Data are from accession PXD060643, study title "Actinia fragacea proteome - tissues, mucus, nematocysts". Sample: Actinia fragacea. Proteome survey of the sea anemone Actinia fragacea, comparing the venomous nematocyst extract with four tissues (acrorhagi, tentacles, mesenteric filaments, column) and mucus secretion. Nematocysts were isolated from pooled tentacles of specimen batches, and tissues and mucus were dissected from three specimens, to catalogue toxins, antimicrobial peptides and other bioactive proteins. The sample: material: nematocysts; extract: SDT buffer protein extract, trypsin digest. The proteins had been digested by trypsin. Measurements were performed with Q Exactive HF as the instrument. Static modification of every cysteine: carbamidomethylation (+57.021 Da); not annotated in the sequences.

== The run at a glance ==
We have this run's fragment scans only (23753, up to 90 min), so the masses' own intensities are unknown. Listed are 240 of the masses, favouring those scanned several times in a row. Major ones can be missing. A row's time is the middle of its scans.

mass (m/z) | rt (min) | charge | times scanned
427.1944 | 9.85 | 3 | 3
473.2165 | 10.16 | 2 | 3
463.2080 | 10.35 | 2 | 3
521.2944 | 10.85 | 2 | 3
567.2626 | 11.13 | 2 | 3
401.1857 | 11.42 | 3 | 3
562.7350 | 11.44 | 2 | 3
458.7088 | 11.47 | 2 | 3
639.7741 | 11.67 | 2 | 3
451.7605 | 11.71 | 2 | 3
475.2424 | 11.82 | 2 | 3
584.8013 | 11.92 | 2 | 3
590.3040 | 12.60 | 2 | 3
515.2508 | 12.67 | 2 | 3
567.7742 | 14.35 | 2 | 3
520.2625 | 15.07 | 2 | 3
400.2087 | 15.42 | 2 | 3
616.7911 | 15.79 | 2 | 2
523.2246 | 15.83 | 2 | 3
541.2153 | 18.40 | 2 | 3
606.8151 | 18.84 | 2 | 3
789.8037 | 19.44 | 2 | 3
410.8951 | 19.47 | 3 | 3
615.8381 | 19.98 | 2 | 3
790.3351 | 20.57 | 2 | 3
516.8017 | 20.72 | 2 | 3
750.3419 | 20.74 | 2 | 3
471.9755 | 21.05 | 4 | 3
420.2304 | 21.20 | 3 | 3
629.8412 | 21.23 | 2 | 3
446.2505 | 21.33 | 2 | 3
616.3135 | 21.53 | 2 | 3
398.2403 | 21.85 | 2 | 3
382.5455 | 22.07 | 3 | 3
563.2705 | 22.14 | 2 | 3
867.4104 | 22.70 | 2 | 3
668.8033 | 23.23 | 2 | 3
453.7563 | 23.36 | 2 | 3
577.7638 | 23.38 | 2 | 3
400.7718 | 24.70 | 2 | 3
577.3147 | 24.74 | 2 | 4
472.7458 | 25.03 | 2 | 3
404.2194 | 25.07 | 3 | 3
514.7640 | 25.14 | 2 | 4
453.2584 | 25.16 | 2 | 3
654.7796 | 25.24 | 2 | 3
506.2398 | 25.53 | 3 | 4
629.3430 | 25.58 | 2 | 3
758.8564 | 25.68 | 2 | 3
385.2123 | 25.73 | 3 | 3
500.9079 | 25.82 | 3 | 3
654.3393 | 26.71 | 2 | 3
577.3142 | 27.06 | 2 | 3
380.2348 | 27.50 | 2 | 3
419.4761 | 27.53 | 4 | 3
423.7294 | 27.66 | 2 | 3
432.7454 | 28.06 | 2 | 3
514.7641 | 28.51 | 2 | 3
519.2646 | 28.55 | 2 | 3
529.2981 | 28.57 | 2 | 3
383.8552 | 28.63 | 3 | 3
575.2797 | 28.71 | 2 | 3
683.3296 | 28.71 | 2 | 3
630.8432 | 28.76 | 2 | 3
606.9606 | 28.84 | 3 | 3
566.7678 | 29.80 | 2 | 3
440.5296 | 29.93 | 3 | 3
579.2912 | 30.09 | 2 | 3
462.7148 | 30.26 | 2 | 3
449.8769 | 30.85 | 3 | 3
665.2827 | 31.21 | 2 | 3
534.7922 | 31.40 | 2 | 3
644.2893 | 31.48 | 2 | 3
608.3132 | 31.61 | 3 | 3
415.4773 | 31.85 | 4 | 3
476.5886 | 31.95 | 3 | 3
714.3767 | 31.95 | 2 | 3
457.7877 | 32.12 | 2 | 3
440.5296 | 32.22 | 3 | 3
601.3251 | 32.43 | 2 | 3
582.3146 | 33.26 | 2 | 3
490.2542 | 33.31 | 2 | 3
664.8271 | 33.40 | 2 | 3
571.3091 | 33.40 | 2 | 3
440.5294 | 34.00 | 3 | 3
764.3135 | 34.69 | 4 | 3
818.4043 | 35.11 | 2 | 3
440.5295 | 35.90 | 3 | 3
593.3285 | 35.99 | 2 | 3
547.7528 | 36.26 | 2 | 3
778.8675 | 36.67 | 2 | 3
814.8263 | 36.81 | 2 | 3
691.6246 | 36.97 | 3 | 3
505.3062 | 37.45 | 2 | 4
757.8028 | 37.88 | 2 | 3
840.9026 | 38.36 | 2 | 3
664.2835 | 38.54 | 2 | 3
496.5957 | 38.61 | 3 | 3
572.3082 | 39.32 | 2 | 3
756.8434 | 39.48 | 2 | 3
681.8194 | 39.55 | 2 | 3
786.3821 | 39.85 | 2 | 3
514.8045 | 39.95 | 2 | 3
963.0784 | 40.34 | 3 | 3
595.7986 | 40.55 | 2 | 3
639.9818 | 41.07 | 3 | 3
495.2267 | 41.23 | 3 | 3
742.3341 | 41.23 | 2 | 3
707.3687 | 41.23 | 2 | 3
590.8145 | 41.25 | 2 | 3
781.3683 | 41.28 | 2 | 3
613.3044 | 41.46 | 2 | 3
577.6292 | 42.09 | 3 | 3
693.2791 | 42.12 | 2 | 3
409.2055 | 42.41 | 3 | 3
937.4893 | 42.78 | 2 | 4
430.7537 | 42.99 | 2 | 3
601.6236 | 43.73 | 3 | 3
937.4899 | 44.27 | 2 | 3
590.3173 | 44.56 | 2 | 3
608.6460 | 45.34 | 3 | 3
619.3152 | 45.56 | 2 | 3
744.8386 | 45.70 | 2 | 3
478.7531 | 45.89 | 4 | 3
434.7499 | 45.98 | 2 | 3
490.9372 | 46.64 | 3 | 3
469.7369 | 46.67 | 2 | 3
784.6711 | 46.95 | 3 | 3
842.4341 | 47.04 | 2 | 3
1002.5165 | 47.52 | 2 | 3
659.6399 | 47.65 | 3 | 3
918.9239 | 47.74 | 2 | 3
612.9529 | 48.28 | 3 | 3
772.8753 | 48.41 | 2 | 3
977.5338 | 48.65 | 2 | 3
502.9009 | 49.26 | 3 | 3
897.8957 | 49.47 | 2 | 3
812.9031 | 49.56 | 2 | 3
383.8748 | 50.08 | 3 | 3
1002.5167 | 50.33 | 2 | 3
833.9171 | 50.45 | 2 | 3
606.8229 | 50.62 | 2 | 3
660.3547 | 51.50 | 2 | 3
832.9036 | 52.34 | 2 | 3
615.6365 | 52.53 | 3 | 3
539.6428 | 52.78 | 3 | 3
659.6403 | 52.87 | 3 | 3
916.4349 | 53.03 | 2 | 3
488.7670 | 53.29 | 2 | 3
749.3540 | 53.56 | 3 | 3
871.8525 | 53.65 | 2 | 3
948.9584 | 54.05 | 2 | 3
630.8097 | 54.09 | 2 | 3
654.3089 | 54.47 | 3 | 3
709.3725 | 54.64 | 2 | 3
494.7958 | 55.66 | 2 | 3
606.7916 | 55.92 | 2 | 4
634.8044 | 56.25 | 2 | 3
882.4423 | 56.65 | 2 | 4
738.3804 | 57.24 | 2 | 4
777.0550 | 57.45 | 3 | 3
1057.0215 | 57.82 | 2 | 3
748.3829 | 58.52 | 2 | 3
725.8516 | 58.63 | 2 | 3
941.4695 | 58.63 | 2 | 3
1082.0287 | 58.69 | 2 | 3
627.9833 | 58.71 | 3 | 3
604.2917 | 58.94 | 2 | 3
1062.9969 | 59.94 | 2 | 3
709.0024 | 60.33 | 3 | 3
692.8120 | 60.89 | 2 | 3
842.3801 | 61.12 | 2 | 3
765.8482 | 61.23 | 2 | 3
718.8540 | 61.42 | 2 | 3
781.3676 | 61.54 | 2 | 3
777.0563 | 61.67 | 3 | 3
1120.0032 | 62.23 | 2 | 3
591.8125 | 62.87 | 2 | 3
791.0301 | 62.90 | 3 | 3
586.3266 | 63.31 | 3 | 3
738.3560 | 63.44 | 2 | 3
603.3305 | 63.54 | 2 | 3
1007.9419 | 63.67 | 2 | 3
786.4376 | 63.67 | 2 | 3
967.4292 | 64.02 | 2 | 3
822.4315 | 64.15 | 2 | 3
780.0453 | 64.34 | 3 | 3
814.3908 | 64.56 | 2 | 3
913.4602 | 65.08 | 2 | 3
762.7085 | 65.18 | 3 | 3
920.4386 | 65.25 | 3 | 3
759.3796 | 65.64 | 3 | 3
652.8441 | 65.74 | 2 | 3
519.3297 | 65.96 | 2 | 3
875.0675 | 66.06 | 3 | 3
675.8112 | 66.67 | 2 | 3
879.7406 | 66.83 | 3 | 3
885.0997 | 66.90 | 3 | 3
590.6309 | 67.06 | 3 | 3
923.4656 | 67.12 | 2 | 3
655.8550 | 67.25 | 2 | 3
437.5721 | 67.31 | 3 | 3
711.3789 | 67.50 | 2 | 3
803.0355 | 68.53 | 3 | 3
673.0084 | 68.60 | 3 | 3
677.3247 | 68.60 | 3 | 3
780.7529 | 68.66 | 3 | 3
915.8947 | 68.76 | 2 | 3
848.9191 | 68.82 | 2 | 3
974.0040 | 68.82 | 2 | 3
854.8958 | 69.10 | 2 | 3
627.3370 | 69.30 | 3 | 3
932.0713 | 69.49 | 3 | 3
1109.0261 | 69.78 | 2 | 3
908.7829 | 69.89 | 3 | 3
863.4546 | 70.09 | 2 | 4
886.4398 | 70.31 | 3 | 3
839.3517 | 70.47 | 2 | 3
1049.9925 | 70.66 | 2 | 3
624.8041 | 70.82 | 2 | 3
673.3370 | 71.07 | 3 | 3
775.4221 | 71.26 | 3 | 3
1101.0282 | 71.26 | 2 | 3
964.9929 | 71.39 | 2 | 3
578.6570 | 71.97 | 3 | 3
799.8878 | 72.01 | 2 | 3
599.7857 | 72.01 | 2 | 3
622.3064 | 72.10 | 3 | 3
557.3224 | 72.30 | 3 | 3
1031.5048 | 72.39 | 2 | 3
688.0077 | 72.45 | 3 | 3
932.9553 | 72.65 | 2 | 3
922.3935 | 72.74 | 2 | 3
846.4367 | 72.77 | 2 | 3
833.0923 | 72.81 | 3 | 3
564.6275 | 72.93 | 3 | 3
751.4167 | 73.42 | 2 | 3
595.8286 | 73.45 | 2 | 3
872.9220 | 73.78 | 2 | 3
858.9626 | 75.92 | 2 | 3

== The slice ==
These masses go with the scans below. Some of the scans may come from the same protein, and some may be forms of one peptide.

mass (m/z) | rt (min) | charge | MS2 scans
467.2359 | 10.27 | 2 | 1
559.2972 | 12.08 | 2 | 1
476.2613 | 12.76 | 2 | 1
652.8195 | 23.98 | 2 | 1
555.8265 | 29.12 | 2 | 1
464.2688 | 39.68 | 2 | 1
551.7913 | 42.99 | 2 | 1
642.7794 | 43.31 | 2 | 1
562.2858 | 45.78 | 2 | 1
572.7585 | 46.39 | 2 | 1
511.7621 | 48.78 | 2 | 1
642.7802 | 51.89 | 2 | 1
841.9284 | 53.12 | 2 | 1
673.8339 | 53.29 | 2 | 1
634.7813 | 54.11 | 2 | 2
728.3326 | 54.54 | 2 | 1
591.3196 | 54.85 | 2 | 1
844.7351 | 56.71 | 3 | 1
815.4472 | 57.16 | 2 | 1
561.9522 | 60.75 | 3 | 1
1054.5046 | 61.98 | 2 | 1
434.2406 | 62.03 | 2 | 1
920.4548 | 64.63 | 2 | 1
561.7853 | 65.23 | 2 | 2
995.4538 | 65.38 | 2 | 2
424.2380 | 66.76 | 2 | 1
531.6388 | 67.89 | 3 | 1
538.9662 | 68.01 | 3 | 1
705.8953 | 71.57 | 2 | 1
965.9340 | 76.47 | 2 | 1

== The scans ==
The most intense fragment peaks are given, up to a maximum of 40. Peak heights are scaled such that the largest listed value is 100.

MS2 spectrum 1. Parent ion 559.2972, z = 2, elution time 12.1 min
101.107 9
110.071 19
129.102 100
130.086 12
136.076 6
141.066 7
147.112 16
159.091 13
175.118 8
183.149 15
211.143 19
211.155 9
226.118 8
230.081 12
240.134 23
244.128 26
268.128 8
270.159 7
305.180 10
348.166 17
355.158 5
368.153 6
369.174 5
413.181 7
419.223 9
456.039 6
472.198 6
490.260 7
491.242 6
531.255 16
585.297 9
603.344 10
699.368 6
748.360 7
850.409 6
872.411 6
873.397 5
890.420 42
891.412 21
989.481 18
Fragment ions:
* 147.11 = y1
* 305.18 = y3
* 419.22 = y4
* 490.26 = y5
* 603.34 = y6
* 890.42 = y9
* 989.48 = y10
* 699.37 = b7
* 129.10 = y1-H2O
* 130.09 = y1-NH3
* 872.41 = y9-H2O
* 873.40 = y9-NH3
* 211.14 = b2-NH3
* 101.11 = a1
Match: KVGDDIANGTK (99%)
Source protein: Large ribosomal subunit protein uL11 (LOC116308597, A0A6P8J5F6, Actinia tenebrosa)

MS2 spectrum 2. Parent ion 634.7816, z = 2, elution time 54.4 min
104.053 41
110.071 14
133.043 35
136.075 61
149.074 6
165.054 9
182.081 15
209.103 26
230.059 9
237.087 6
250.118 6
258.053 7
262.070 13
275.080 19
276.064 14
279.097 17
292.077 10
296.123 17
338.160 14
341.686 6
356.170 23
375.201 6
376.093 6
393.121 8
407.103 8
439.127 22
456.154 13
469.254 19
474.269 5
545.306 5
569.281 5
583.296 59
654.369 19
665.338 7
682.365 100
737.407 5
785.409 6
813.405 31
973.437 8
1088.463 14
Fragment ions:
* 182.08 = y1
* 296.12 = y2
* 456.15 = y3
* 209.10 = b2
* 356.17 = b3
* 469.25 = b4
* 583.30 = b5
* 682.37 = b6
* 341.69 = b6²⁺
* 813.41 = b7
* 973.44 = b8
* 279.10 = y2-NH3
* 439.13 = y3-NH3
* 338.16 = b3-H2O
* 665.34 = b6-NH3
* 654.37 = a6
* 785.41 = a7
* 275.08 = int(CN)
* 292.08 = int(MC)
* 375.20 = int(FIN)
* 474.27 = int(FINV)
* 104.05 = imm(M)
* 110.07 = imm(H)
* 133.04 = imm(C(cam))
* 136.08 = imm(Y)
Match: HAFINVMCNY (99%)
Source protein: Uncharacterized protein LOC116295241 (LOC116295241, A0A6P8I1W5, Actinia tenebrosa)

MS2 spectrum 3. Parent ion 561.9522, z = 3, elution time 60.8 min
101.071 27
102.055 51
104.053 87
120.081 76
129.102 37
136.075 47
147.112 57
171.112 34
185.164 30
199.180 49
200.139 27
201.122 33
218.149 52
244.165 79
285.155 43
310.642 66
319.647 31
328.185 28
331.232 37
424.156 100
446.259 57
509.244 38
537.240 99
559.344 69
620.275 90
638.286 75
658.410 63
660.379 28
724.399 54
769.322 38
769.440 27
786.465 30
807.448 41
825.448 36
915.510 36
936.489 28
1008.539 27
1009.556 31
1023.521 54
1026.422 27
Fragment ions:
* 147.11 = y1
* 218.15 = y2
* 331.23 = y3
* 446.26 = y4
* 559.34 = y5
* 658.41 = y6
* 786.47 = y7
* 915.51 = y8
* 424.16 = b4
* 537.24 = b5
* 638.29 = b6
* 319.65 = b6²⁺
* 769.32 = b7
* 1026.42 = b9
* 129.10 = y1-H2O
* 200.14 = y2-H2O
* 201.12 = y2-NH3
* 769.44 = y7-NH3
* 620.28 = b6-H2O
* 310.64 = b6-H2O²⁺
* 509.24 = a5
* 285.16 = int(GNI)
* 328.19 = int(VID)
* 101.07 = imm(Q)
* 102.06 = imm(E)
* 104.05 = imm(M)
Match: HN(deam)GNITMEQVIDIAK (85%); or HNGN(deam)ITMEQVIDIAK (10%)
Localization is not certain.
Source protein: Large ribosomal subunit protein uL11 (LOC116308597, A0A6P8J5F6, Actinia tenebrosa)

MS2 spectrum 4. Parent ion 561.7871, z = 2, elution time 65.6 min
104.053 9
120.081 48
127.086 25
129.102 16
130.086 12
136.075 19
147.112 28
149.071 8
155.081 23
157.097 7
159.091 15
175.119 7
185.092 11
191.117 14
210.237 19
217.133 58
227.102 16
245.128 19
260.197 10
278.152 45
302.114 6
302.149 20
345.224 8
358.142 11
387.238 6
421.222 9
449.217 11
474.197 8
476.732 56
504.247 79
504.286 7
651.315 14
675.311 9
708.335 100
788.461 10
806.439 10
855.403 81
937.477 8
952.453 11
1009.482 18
Fragment ions:
* 147.11 = y1
* 278.15 = y2
* 504.25 = y4
* 651.32 = y5
* 708.34 = y6
* 855.40 = y7
* 952.45 = y8
* 476.73 = y8²⁺
* 1009.48 = y9
* 129.10 = y1-H2O
* 130.09 = y1-NH3
* 127.09 = int(GP-CO)
* 155.08 = int(GP)
* 217.13 = int(PF-CO)
* 227.10 = int(PE)
* 245.13 = int(PF)
* 302.15 = int(GPF)
* 358.14 = int(PEM)
* 449.22 = int(PFGF)
* 675.31 = int(PFGFPE)
* 104.05 = imm(M)
* 120.08 = imm(F)
Match: LGPFGFPEMK (99%)
Source protein: DnaJ homolog subfamily C member 13-like (LOC116306212, A0A6P8IY77, Actinia tenebrosa)

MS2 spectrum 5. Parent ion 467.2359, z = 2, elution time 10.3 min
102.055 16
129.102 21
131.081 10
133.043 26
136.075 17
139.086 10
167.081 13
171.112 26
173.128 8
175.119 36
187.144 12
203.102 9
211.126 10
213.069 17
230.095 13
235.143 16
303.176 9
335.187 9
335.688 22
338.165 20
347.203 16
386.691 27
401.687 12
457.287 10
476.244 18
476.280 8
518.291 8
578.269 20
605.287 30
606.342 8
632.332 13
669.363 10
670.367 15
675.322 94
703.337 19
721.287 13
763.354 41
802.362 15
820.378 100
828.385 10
Fragment ions:
* 175.12 = y1
* 347.20 = y3
* 476.24 = y4
* 605.29 = y5
* 763.35 = y7
* 820.38 = y8
* 171.11 = b2
* 802.36 = y8-H2O
* 401.69 = y8-H2O²⁺
* 102.06 = imm(E)
Match: IGSAEEATR (99%)
Source protein: Glyoxylate reductase/hydroxypyruvate reductase (LOC116287637, A0A6P8H3Z9, Actinia tenebrosa)

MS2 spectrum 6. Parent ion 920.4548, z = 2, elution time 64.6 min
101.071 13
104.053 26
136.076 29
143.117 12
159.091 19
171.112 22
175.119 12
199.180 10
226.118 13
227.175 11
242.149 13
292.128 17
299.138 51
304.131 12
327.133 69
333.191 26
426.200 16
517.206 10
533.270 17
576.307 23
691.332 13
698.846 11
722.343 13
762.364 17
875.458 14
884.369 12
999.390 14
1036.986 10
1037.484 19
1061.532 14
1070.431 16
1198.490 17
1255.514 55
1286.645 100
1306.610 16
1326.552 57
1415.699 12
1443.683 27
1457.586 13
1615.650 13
Fragment ions:
* 175.12 = y1
* 576.31 = y5
* 691.33 = y6
* 762.36 = y7
* 875.46 = y8
* 1061.53 = y9
* 1286.65 = y11
* 327.13 = b2
* 426.20 = b3
* 698.85 = y12-H2O²⁺
* 299.14 = a2
* 226.12 = int(QP)
* 101.07 = imm(Q)
* 136.08 = imm(Y)
* 159.09 = imm(W)
Match: YYVQPQWIADSINSR (99%)
Source protein: Pescadillo homolog (LOC116288468, A0A6P8H705, Actinia tenebrosa)

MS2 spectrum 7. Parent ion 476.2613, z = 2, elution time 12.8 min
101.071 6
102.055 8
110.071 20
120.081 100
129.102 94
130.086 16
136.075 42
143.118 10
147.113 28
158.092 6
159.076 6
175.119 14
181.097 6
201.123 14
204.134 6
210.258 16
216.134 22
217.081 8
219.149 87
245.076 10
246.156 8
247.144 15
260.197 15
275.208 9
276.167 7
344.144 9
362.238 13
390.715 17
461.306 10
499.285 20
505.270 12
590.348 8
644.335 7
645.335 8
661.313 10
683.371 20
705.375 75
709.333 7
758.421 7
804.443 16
Fragment ions:
* 147.11 = y1
* 275.21 = y2
* 362.24 = y3
* 461.31 = y4
* 590.35 = y5
* 705.38 = y6
* 804.44 = y7
* 247.14 = b2
* 129.10 = y1-H2O
* 130.09 = y1-NH3
* 219.15 = a2
* 216.13 = int(SK)
* 217.08 = int(DE-CO)
* 245.08 = int(DE)
* 344.14 = int(VDE)
* 102.06 = imm(E)
* 120.08 = imm(F)
Match: FVDEVSKK (99%)
Source protein: Small ribosomal subunit protein uS9 (LOC116306822, A0A6P8J007, Actinia tenebrosa)

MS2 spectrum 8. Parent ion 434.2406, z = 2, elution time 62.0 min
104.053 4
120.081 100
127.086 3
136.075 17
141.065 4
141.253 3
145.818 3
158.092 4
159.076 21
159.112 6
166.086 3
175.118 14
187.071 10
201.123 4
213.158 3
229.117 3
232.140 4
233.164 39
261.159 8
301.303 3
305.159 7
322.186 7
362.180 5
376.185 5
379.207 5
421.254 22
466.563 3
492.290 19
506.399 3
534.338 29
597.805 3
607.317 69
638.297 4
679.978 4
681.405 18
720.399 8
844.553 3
Fragment ions:
* 175.12 = y1
* 232.14 = y2
* 379.21 = y3
* 492.29 = y4
* 607.32 = y5
* 720.40 = y6
* 261.16 = b2
* 376.19 = b3
* 158.09 = y1-NH3
* 362.18 = y3-NH3
* 233.16 = a2
* 201.12 = int(ID-CO)
* 229.12 = int(ID)
* 120.08 = imm(F)
Match: FIDIFGR (99%)
Source protein: choline-phosphate cytidylyltransferase (LOC116292012, A0A6P8HFC0, Actinia tenebrosa)

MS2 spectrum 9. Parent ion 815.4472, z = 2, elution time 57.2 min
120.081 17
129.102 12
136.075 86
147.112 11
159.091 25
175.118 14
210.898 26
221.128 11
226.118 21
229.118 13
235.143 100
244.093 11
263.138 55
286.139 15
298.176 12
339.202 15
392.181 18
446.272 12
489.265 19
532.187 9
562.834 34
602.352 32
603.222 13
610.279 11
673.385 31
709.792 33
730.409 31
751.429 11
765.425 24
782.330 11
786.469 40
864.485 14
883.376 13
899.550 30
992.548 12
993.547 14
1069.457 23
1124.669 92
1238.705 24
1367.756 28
Fragment ions:
* 147.11 = y1
* 489.27 = y4
* 602.35 = y5
* 673.39 = y6
* 786.47 = y7
* 899.55 = y8
* 1124.67 = y10
* 562.83 = y10²⁺
* 1238.71 = y11
* 1367.76 = y12
* 263.14 = b2
* 392.18 = b3
* 129.10 = y1-H2O
* 235.14 = a2
* 226.12 = int(PQ)
* 229.12 = int(VE)
* 244.09 = int(EN)
* 339.20 = int(PQL)
* 136.08 = imm(Y)
Match: YVENPQLLAIENVK (99%)
Source protein: DnaJ homolog subfamily C member 13-like (LOC116306212, A0A6P8IY77, Actinia tenebrosa)

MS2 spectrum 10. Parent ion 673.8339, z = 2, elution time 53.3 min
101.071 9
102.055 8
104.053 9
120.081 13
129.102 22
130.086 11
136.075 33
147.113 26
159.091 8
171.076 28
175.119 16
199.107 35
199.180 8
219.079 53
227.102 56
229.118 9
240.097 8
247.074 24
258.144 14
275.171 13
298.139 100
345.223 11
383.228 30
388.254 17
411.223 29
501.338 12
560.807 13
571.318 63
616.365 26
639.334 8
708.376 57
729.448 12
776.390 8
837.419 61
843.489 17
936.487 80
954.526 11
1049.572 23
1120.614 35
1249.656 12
Fragment ions:
* 147.11 = y1
* 275.17 = y2
* 388.25 = y3
* 501.34 = y4
* 616.37 = y5
* 729.45 = y6
* 843.49 = y7
* 247.07 = b2
* 129.10 = y1-H2O
* 130.09 = y1-NH3
* 258.14 = y2-NH3
* 954.53 = y8-NH3
* 219.08 = a2
* 101.07 = imm(Q)
* 102.06 = imm(E)
* 104.05 = imm(M)
Match: DMEQNIDILQK (99%)
Source protein: Guanylate-binding protein 2-like (LOC116308679, A0A6P8JF70, Actinia tenebrosa)

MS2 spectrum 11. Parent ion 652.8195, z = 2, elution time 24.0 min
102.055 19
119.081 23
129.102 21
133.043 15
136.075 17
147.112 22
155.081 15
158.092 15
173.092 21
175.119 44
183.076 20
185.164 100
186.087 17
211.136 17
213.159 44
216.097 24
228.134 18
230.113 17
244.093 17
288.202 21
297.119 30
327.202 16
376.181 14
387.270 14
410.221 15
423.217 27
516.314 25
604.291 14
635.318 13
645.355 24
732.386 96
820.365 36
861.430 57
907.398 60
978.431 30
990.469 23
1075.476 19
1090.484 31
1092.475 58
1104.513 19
Fragment ions:
* 147.11 = y1
* 376.18 = y3
* 604.29 = y5
* 820.37 = y7
* 907.40 = y8
* 978.43 = y9
* 1092.48 = y10
* 213.16 = b2
* 327.20 = b3
* 129.10 = y1-H2O
* 185.16 = a2
* 102.06 = imm(E)
Match: VLNASSEDLNDK (99%)
Source protein: Guanylate-binding protein 2-like (LOC116308679, A0A6P8JF70, Actinia tenebrosa)

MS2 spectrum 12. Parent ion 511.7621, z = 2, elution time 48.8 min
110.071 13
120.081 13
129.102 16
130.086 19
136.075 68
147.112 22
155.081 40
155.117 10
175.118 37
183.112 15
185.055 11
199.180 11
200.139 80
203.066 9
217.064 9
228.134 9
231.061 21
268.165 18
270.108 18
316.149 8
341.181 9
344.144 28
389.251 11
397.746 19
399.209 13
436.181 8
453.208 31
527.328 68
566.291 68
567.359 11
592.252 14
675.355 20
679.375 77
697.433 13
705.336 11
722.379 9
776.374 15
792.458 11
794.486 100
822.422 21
Fragment ions:
* 175.12 = y1
* 453.21 = y3
* 566.29 = y4
* 679.38 = y5
* 792.46 = y6
* 231.06 = b2
* 344.14 = b3
* 436.18 = y3-NH3
* 203.07 = a2
* 316.15 = a3
* 136.08 = imm(Y)
Match: DDILLYDR (99%)
Source protein: Selenoprotein P-like (LOC116301265, A0A6P8IHY5, Actinia tenebrosa)

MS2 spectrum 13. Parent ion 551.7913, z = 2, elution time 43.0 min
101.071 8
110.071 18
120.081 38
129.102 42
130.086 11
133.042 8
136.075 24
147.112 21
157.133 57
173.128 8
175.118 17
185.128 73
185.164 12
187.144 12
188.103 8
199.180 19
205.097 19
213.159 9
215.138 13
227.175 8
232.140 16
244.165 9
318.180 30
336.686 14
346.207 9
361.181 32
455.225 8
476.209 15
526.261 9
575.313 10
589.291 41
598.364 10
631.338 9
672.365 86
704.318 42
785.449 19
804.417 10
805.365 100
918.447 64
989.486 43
Fragment ions:
* 175.12 = y1
* 232.14 = y2
* 361.18 = y3
* 476.21 = y4
* 589.29 = y5
* 704.32 = y6
* 805.37 = y7
* 918.45 = y8
* 989.49 = y9
* 185.13 = b2
* 157.13 = a2
* 187.14 = int(IT-CO)
* 215.14 = int(IT)
Match: IAITDLDEGR (99%)
Source protein: Sorbitol dehydrogenase (LOC116290256, A0A6P8HKA1, Actinia tenebrosa)

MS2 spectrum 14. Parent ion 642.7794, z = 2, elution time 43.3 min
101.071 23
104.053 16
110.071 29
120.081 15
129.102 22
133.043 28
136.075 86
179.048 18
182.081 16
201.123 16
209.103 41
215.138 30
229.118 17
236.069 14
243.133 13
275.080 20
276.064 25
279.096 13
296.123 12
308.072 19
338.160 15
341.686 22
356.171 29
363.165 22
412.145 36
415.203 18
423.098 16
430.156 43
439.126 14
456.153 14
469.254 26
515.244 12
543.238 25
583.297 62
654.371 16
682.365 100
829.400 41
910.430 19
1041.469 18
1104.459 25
Compared with scan 2, this peptide measures about 16.00 Da heavier. Shared peaks include that scan's b3, b4, b5, b6, b6²⁺, y1, y2 and y3. Shifted by that mass: scan 2's b7 to 829.40.
Fragment ions:
* 182.08 = y1
* 296.12 = y2
* 456.15 = y3
* 209.10 = b2
* 356.17 = b3
* 469.25 = b4
* 583.30 = b5
* 682.37 = b6
* 341.69 = b6²⁺
* 829.40 = b7
* 415.20 = b7²⁺
* 279.10 = y2-NH3
* 439.13 = y3-NH3
* 338.16 = b3-H2O
* 543.24 = b9-H2O²⁺
* 654.37 = a6
* 275.08 = int(CN)
* 308.07 = int(M(ox)C)
* 104.05 = imm(M)
* 110.07 = imm(H)
* 120.08 = imm(F)
* 133.04 = imm(C(cam))
* 136.08 = imm(Y)
Match: HAFINVM(ox)CNY (99%)
Source protein: Uncharacterized protein LOC116295241 (LOC116295241, A0A6P8I1W5, Actinia tenebrosa)

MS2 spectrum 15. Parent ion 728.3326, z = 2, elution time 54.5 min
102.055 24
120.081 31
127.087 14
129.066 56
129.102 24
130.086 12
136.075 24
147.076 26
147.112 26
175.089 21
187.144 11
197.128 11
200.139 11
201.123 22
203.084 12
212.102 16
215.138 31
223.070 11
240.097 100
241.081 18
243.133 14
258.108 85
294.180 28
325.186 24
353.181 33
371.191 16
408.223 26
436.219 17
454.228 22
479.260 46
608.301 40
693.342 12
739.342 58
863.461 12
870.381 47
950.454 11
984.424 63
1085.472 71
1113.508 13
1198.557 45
Fragment ions:
* 147.11 = y1
* 294.18 = y2
* 408.22 = y3
* 479.26 = y4
* 608.30 = y5
* 739.34 = y6
* 870.38 = y7
* 984.42 = y8
* 1085.47 = y9
* 1198.56 = y10
* 258.11 = b2
* 371.19 = b3
* 129.10 = y1-H2O
* 130.09 = y1-NH3
* 240.10 = b2-H2O
* 241.08 = b2-NH3
* 353.18 = b3-H2O
* 454.23 = b4-H2O
* 102.06 = a1
* 187.14 = int(LT-CO)
* 197.13 = int(LT-H2O)
* 215.14 = int(LT)
* 120.08 = imm(F)
Match: EQLTNMMEANFK (99%)
Source protein: Guanylate-binding protein 2-like (LOC116308679, A0A6P8JF70, Actinia tenebrosa)

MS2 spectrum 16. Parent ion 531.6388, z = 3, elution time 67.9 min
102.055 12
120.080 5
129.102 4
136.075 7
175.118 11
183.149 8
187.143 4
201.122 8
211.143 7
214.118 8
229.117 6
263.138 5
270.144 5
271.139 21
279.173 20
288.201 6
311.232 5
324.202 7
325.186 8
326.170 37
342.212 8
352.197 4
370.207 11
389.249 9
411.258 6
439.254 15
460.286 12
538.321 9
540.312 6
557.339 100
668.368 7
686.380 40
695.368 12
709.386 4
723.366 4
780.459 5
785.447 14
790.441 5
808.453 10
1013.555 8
Fragment ions:
* 175.12 = y1
* 288.20 = y2
* 389.25 = y3
* 460.29 = y4
* 557.34 = y5
* 279.17 = y5²⁺
* 686.38 = y6
* 785.45 = y7
* 1013.56 = y9
* 214.12 = b2
* 271.14 = b3
* 370.21 = b4
* 695.37 = b7
* 808.45 = b8
* 540.31 = y5-NH3
* 668.37 = y6-H2O
* 352.20 = b4-H2O
* 790.44 = b8-H2O
* 342.21 = a4
* 780.46 = a8
* 183.15 = int(PL-CO)
* 201.12 = int(LD-CO)
* 211.14 = int(PL)
* 229.12 = int(LD)
* 270.14 = int(PAT)
* 326.17 = int(PLD)
* 439.25 = int(PLDL)
* 538.32 = int(PLDLV)
* 102.06 = imm(E)
Match: VNGVPLDLVEPATLR (99%)
Source protein: Small ribosomal subunit protein uS9 (LOC116306822, A0A6P8J007, Actinia tenebrosa)

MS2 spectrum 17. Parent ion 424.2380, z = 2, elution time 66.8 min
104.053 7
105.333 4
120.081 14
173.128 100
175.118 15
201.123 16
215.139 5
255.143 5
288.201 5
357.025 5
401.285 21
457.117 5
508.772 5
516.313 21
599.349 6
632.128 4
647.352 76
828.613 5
Fragment ions:
* 175.12 = y1
* 288.20 = y2
* 401.29 = y3
* 516.31 = y4
* 647.35 = y5
* 201.12 = b2
* 173.13 = a2
* 104.05 = imm(M)
Match: SLMDLLR (99%)
Source protein: Lon protease homolog, mitochondrial (LOC116297464, A0A6P8I8X5, Actinia tenebrosa)

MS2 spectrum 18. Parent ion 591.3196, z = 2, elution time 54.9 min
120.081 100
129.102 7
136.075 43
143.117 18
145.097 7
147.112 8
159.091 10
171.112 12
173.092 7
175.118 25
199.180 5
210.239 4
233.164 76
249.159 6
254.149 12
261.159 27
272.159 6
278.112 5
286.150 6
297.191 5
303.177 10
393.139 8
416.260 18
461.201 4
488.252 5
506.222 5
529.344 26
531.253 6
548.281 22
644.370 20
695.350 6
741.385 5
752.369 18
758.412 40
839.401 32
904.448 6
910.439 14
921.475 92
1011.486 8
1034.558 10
Fragment ions:
* 175.12 = y1
* 303.18 = y2
* 416.26 = y3
* 529.34 = y4
* 644.37 = y5
* 758.41 = y6
* 921.48 = y7
* 1034.56 = y8
* 261.16 = b2
* 286.15 = y2-NH3
* 741.39 = y6-NH3
* 904.45 = y7-NH3
* 233.16 = a2
* 278.11 = int(YN)
* 393.14 = int(YND)
* 506.22 = int(LYND)
* 120.08 = imm(F)
* 136.08 = imm(Y)
Match: FLYNDIIQR (99%)
Source protein: Glyoxylate reductase/hydroxypyruvate reductase (LOC116287637, A0A6P8H3Z9, Actinia tenebrosa)

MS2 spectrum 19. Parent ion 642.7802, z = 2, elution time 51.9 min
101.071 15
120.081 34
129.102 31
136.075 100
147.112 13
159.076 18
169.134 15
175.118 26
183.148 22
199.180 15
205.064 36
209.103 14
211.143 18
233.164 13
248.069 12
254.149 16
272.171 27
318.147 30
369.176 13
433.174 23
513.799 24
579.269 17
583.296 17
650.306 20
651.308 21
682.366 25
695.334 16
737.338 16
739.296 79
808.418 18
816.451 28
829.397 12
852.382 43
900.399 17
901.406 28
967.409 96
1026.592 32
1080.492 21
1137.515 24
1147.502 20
Same precursor as scan 14, but 9 min later. Shared peaks include that scan's b2, b5, b6 and b7.
Fragment ions:
* 1147.50 = y9
* 209.10 = b2
* 583.30 = b5
* 682.37 = b6
* 829.40 = b7
* 120.08 = imm(F)
* 136.08 = imm(Y)
Match: HAFINVM(ox)CNY (99%)
Source protein: Uncharacterized protein LOC116295241 (LOC116295241, A0A6P8I1W5, Actinia tenebrosa)

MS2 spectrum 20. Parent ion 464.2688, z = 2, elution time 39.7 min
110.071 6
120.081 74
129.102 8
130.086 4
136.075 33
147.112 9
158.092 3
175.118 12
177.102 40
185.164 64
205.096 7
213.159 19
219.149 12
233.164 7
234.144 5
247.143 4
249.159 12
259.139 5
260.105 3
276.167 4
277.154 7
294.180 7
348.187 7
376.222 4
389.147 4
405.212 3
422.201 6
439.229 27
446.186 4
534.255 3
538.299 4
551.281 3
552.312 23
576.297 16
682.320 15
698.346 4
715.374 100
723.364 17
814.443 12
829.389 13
Fragment ions:
* 175.12 = y1
* 276.17 = y2
* 439.23 = y3
* 552.31 = y4
* 715.37 = y5
* 814.44 = y6
* 213.16 = b2
* 376.22 = b3
* 158.09 = y1-NH3
* 259.14 = y2-NH3
* 422.20 = y3-NH3
* 698.35 = y5-NH3
* 185.16 = a2
* 249.16 = int(YL-CO)
* 277.15 = int(YL)
* 136.08 = imm(Y)
Match: LVYLYTR (99%)
Source protein: Large ribosomal subunit protein eL34 (LOC116286482, A0A6P8GX75, Actinia tenebrosa)

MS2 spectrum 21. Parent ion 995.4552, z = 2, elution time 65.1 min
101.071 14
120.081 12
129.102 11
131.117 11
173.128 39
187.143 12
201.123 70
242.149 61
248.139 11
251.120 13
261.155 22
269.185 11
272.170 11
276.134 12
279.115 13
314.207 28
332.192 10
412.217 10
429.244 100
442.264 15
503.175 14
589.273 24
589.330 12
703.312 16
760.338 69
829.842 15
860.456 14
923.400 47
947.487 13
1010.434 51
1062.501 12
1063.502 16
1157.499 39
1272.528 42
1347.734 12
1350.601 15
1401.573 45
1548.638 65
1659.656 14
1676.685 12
Fragment ions:
* 261.16 = y2
* 332.19 = y3
* 429.24 = y4
* 589.27 = y5
* 703.31 = y6
* 760.34 = y7
* 923.40 = y8
* 1010.43 = y9
* 1157.50 = y10
* 1272.53 = y11
* 1401.57 = y12
* 1548.64 = y13
* 1676.69 = y14
* 201.12 = b2
* 314.21 = b3
* 442.26 = b4
* 589.33 = b5
* 129.10 = y1-H2O
* 412.22 = y4-NH3
* 1659.66 = y14-NH3
* 829.84 = y14-H2O²⁺
* 173.13 = a2
* 242.15 = int(IQ)
* 248.14 = int(QF-CO)
* 276.13 = int(QF)
* 101.07 = imm(Q)
* 120.08 = imm(F)
Match: SLIQFEN(deam)FSYGNCPANK (99%)
Source protein: Uncharacterized protein LOC116295241 (LOC116295241, A0A6P8I1W5, Actinia tenebrosa)

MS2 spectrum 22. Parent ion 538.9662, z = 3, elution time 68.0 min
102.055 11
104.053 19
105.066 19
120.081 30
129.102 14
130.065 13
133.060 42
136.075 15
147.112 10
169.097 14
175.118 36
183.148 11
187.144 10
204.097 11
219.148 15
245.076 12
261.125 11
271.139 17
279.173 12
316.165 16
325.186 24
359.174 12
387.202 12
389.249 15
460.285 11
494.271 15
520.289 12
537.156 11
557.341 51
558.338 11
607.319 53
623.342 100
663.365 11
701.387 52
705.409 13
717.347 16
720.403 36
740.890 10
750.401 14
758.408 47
Compared with scan 16, this peptide measures about 21.98 Da heavier. Recurring here: scan 16's b3, y1, y3, y4, y5 and y5²⁺. Shifted by that mass: scan 16's b7 to 717.35.
Fragment ions:
* 175.12 = y1
* 389.25 = y3
* 460.29 = y4
* 557.34 = y5
* 279.17 = y5²⁺
* 623.34 = y11²⁺
* 701.39 = y13²⁺
* 758.41 = y14²⁺
* 271.14 = b3
* 717.35 = b7
* 169.10 = int(PA)
* 102.06 = imm(E)
Match: VNGVPLDLVEPATLR, carrying a sodium ion in place of a proton (+21.982 Da) at an undetermined site (90%)
Source protein: Small ribosomal subunit protein uS9 (LOC116306822, A0A6P8J007, Actinia tenebrosa)

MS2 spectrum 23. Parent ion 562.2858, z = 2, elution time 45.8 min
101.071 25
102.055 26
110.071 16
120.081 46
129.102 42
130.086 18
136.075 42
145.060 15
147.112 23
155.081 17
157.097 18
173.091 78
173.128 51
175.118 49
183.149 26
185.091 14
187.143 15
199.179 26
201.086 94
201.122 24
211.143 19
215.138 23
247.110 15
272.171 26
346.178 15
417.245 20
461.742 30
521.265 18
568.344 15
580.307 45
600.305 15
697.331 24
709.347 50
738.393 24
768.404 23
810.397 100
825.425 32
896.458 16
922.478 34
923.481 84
Fragment ions:
* 175.12 = y1
* 417.25 = y3
* 580.31 = y4
* 709.35 = y5
* 810.40 = y6
* 923.48 = y7
* 201.09 = b2
* 173.09 = a2
* 187.14 = int(LT-CO)
* 215.14 = int(LT)
* 102.06 = imm(E)
* 136.08 = imm(Y)
Match: AELTEYLER (99%)
Source protein: DnaJ homolog subfamily C member 13-like (LOC116306212, A0A6P8IY77, Actinia tenebrosa)

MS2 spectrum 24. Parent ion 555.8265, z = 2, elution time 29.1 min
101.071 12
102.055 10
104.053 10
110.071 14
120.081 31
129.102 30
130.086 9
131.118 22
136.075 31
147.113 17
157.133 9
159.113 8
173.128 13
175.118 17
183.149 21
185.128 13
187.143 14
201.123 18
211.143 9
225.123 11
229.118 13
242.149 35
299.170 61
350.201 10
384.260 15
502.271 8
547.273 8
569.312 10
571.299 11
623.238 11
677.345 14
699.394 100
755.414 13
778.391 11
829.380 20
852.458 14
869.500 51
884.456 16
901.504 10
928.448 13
Fragment ions:
* 147.11 = y1
* 699.39 = y6
* 350.20 = y6²⁺
* 869.50 = y8
* 242.15 = b2
* 299.17 = b3
* 129.10 = y1-H2O
* 130.09 = y1-NH3
* 225.12 = b2-NH3
* 101.07 = imm(Q)
* 104.05 = imm(M)
Match: LQGLPAMRPK (90%)
Source protein: Large ribosomal subunit protein eL34 (LOC116286482, A0A6P8GX75, Actinia tenebrosa)

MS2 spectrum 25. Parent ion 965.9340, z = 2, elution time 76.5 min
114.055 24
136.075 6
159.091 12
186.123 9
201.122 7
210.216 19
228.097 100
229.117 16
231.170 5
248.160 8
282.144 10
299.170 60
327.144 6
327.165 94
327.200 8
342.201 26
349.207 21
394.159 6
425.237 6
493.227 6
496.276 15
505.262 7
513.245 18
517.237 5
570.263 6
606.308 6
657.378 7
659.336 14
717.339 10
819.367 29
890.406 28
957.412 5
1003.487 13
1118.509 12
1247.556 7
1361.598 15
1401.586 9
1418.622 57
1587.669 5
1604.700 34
Fragment ions:
* 248.16 = y2
* 349.21 = y3
* 496.28 = y4
* 659.34 = y5
* 819.37 = y6
* 890.41 = y7
* 1003.49 = y8
* 1118.51 = y9
* 1247.56 = y10
* 1361.60 = y11
* 1418.62 = y12
* 1604.70 = y13
* 114.06 = b1
* 228.10 = b2
* 327.17 = b3
* 513.25 = b4
* 570.26 = b5
* 1401.59 = y12-NH3
* 1587.67 = y13-NH3
* 299.17 = a3
* 957.41 = parent-NH3²⁺
* 201.12 = int(DL-CO)
* 229.12 = int(DL)
* 136.08 = imm(Y)
* 159.09 = imm(W)
Match: (ac)-ANVWGNEDLACYFTTK (99%)
Source protein: DnaJ homolog subfamily C member 13-like (LOC116306212, A0A6P8IY77, Actinia tenebrosa)

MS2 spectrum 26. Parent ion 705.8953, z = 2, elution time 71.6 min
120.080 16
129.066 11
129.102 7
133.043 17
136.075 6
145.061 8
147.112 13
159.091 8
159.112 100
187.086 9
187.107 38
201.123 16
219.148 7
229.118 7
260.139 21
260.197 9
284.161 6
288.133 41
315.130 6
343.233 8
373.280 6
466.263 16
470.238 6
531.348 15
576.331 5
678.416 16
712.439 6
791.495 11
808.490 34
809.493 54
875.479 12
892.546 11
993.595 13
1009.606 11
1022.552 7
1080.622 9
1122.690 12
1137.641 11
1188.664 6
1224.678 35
Fragment ions:
* 147.11 = y1
* 260.20 = y2
* 373.28 = y3
* 531.35 = y5
* 678.42 = y6
* 791.50 = y7
* 892.55 = y8
* 993.60 = y9
* 1080.62 = y10
* 1137.64 = y11
* 1224.68 = y12
* 187.11 = b2
* 129.10 = y1-H2O
* 159.11 = a2
* 145.06 = int(SG)
* 120.08 = imm(F)
Match: SVSGSTTLFSALLK (99%)
Source protein: DNA helicase (LOC116306576, A0A6P8J4T7, Actinia tenebrosa)

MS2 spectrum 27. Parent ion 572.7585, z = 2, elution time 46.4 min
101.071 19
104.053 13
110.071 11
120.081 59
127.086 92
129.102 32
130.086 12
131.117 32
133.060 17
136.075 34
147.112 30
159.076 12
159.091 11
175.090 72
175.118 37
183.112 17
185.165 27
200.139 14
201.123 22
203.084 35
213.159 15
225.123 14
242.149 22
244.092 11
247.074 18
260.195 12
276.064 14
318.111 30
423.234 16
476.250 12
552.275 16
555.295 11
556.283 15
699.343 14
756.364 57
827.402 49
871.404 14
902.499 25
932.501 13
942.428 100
Fragment ions:
* 175.12 = y1
* 423.23 = y3
* 552.28 = y4
* 699.34 = y5
* 756.36 = y6
* 827.40 = y7
* 942.43 = y8
* 203.08 = b2
* 318.11 = b3
* 175.09 = a2
* 244.09 = int(DAG)
* 247.07 = int(MD)
* 104.05 = imm(M)
* 120.08 = imm(F)
Match: AMDAGFETFR (99%)
Source protein: Guanylate-binding protein 2-like (LOC116308679, A0A6P8JF70, Actinia tenebrosa)

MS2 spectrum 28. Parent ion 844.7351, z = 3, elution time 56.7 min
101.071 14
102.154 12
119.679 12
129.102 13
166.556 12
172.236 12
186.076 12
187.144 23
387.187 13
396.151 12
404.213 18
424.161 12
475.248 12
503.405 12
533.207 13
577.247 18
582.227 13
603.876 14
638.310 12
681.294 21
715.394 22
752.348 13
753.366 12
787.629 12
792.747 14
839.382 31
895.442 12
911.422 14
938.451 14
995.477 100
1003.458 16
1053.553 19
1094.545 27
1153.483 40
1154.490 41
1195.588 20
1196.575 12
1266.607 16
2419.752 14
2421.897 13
Fragment ions:
* 404.21 = y3
* 475.25 = y4
* 638.31 = y5
* 752.35 = y6
* 839.38 = y7
* 938.45 = y8
* 995.48 = y9
* 1094.55 = y10
* 1195.59 = y11
* 396.15 = b3
* 582.23 = b4
* 681.29 = b5
* 1153.48 = b10
* 577.25 = b10²⁺
* 129.10 = y1-H2O
* 387.19 = y3-NH3
* 101.07 = imm(Q)
* 1154.49 = b10 iso1
Match: EHEWVSVDNGIATVGVSNYAQEK (99%)
Source protein: Glycine cleavage system H protein (LOC116300604, A0A6P8IEL1, Actinia tenebrosa)

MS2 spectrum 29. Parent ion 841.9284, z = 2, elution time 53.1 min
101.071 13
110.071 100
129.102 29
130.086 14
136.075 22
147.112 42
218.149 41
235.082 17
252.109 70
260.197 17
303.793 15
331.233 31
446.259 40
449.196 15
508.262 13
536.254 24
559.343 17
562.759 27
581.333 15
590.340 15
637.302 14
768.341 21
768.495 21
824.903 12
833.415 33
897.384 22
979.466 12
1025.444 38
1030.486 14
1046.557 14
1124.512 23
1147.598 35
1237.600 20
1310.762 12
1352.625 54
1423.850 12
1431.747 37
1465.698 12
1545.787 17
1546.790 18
Compared with scan 3, the neutral mass is about 0.99 Da lighter. Shared peaks include scan 3's y1, y2, y3, y4 and y5. Moved by the same mass: that scan's b5 to 536.25, b6 to 637.30, b7 to 768.34, b9 to 1025.44.
Fragment ions:
* 147.11 = y1
* 218.15 = y2
* 331.23 = y3
* 446.26 = y4
* 559.34 = y5
* 1046.56 = y9
* 1147.60 = y10
* 1431.75 = y13
* 1545.79 = y14
* 252.11 = b2
* 536.25 = b5
* 637.30 = b6
* 768.34 = b7
* 897.38 = b8
* 449.20 = b8²⁺
* 1025.44 = b9
* 1124.51 = b10
* 562.76 = b10²⁺
* 1237.60 = b11
* 1352.63 = b12
* 1465.70 = b13
* 129.10 = y1-H2O
* 130.09 = y1-NH3
* 235.08 = b2-NH3
* 508.26 = a5
* 833.42 = parent-NH3²⁺
* 101.07 = imm(Q)
* 110.07 = imm(H)
* 1546.79 = y14 iso1
Match: HNGNITMEQVIDIAK (99%)
Source protein: Large ribosomal subunit protein uL11 (LOC116308597, A0A6P8J5F6, Actinia tenebrosa)

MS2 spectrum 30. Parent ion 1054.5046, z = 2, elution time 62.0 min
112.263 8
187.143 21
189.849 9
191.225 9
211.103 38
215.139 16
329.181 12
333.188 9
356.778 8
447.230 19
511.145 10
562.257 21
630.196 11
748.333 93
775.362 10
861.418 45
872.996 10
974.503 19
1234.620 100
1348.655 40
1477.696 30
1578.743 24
Fragment ions:
* 333.19 = y3
* 447.23 = y4
* 562.26 = y5
* 748.33 = y6
* 861.42 = y7
* 974.50 = y8
* 1234.62 = y10
* 1348.66 = y11
* 1477.70 = y12
* 1578.74 = y13
* 215.14 = b2
* 329.18 = b3
* 187.14 = a2
Match: TLNSNTENPYLIWDNGTR (99%)
Source protein: DnaJ homolog subfamily C member 13-like (LOC116306212, A0A6P8IY77, Actinia tenebrosa)

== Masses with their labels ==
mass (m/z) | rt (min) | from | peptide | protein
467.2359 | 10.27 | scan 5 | IGSAEEATR | Glyoxylate reductase/hydroxypyruvate reductase (A0A6P8H3Z9)
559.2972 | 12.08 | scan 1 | KVGDDIANGTK | Large ribosomal subunit protein uL11 (A0A6P8J5F6)
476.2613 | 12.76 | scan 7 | FVDEVSKK | Small ribosomal subunit protein uS9 (A0A6P8J007)
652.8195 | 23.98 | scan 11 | VLNASSEDLNDK | Guanylate-binding protein 2-like (A0A6P8JF70)
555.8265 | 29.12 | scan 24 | LQGLPAMRPK | Large ribosomal subunit protein eL34 (A0A6P8GX75)
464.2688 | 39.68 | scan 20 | LVYLYTR | Large ribosomal subunit protein eL34 (A0A6P8GX75)
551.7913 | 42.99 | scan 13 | IAITDLDEGR | Sorbitol dehydrogenase (A0A6P8HKA1)
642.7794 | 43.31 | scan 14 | HAFINVM(ox)CNY | Uncharacterized protein LOC116295241 (A0A6P8I1W5)
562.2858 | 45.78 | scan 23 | AELTEYLER | DnaJ homolog subfamily C member 13-like (A0A6P8IY77)
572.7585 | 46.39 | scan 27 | AMDAGFETFR | Guanylate-binding protein 2-like (A0A6P8JF70)
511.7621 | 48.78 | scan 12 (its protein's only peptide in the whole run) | DDILLYDR | Selenoprotein P-like (A0A6P8IHY5) (rests on one peptide)
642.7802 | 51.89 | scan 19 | HAFINVM(ox)CNY | Uncharacterized protein LOC116295241 (A0A6P8I1W5)
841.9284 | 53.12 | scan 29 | HNGNITMEQVIDIAK | Large ribosomal subunit protein uL11 (A0A6P8J5F6)
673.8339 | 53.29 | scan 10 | DMEQNIDILQK | Guanylate-binding protein 2-like (A0A6P8JF70)
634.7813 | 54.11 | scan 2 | HAFINVMCNY | Uncharacterized protein LOC116295241 (A0A6P8I1W5)
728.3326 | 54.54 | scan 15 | EQLTNMMEANFK | Guanylate-binding protein 2-like (A0A6P8JF70)
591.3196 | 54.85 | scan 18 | FLYNDIIQR | Glyoxylate reductase/hydroxypyruvate reductase (A0A6P8H3Z9)
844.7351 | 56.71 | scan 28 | EHEWVSVDNGIATVGVSNYAQEK | Glycine cleavage system H protein (A0A6P8IEL1)
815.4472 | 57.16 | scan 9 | YVENPQLLAIENVK | DnaJ homolog subfamily C member 13-like (A0A6P8IY77)
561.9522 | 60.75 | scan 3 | HN(deam)GNITMEQVIDIAK (site uncertain) | Large ribosomal subunit protein uL11 (A0A6P8J5F6)
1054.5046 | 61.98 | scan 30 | TLNSNTENPYLIWDNGTR | DnaJ homolog subfamily C member 13-like (A0A6P8IY77)
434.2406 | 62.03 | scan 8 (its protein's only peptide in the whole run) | FIDIFGR | choline-phosphate cytidylyltransferase (A0A6P8HFC0) (rests on one peptide)
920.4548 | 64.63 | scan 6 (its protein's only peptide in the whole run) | YYVQPQWIADSINSR | Pescadillo homolog (A0A6P8H705) (rests on one peptide)
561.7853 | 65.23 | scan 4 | LGPFGFPEMK | DnaJ homolog subfamily C member 13-like (A0A6P8IY77)
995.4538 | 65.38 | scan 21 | SLIQFEN(deam)FSYGNCPANK | Uncharacterized protein LOC116295241 (A0A6P8I1W5)
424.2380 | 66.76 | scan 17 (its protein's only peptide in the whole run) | SLMDLLR | Lon protease homolog, mitochondrial (A0A6P8I8X5) (rests on one peptide)
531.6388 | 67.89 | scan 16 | VNGVPLDLVEPATLR | Small ribosomal subunit protein uS9 (A0A6P8J007)
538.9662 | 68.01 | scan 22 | VNGVPLDLVEPATLR with a sodium ion in place of a proton (+21.982 Da); the site is not settled | Small ribosomal subunit protein uS9 (A0A6P8J007)
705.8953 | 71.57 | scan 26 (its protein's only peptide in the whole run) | SVSGSTTLFSALLK | DNA helicase (A0A6P8J4T7) (rests on one peptide)
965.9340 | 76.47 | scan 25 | (ac)-ANVWGNEDLACYFTTK | DnaJ homolog subfamily C member 13-like (A0A6P8IY77)

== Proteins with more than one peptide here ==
- Scans 1, 3 and 29: 2 peptides of Large ribosomal subunit protein uL11 (LOC116308597, A0A6P8J5F6, Actinia tenebrosa). These scans cover residues 41-51 and 100-114 of its 166 residues.
- Scans 2, 14, 19 and 21: 2 peptides of Uncharacterized protein LOC116295241 (LOC116295241, A0A6P8I1W5, Actinia tenebrosa). These scans cover residues 70-86 and 222-231 of its 231 residues.
- Scans 4, 9, 23, 25 and 30: 5 peptides of DnaJ homolog subfamily C member 13-like (LOC116306212, A0A6P8IY77, Actinia tenebrosa). These scans cover residues 2-17, 287-300, 966-975 and 1612-1638 of its 1660 residues.
- Scans 5 and 18: 2 peptides of Glyoxylate reductase/hydroxypyruvate reductase (LOC116287637, A0A6P8H3Z9, Actinia tenebrosa). These scans cover residues 175-183 and 289-297 of its 323 residues.
- Scans 7, 16 and 22: 2 peptides of Small ribosomal subunit protein uS9 (LOC116306822, A0A6P8J007, Actinia tenebrosa). These scans cover residues 48-62 and 113-120 of its 160 residues.
- Scans 10, 11, 15 and 27: 4 peptides of Guanylate-binding protein 2-like (LOC116308679, A0A6P8JF70, Actinia tenebrosa). These scans cover residues 222-233, 380-389, 498-508 and 578-589 of its 648 residues.
- Scans 20 and 24: 2 peptides of Large ribosomal subunit protein eL34 (LOC116286482, A0A6P8GX75, Actinia tenebrosa). These scans cover residues 30-36 and 51-60 of its 115 residues.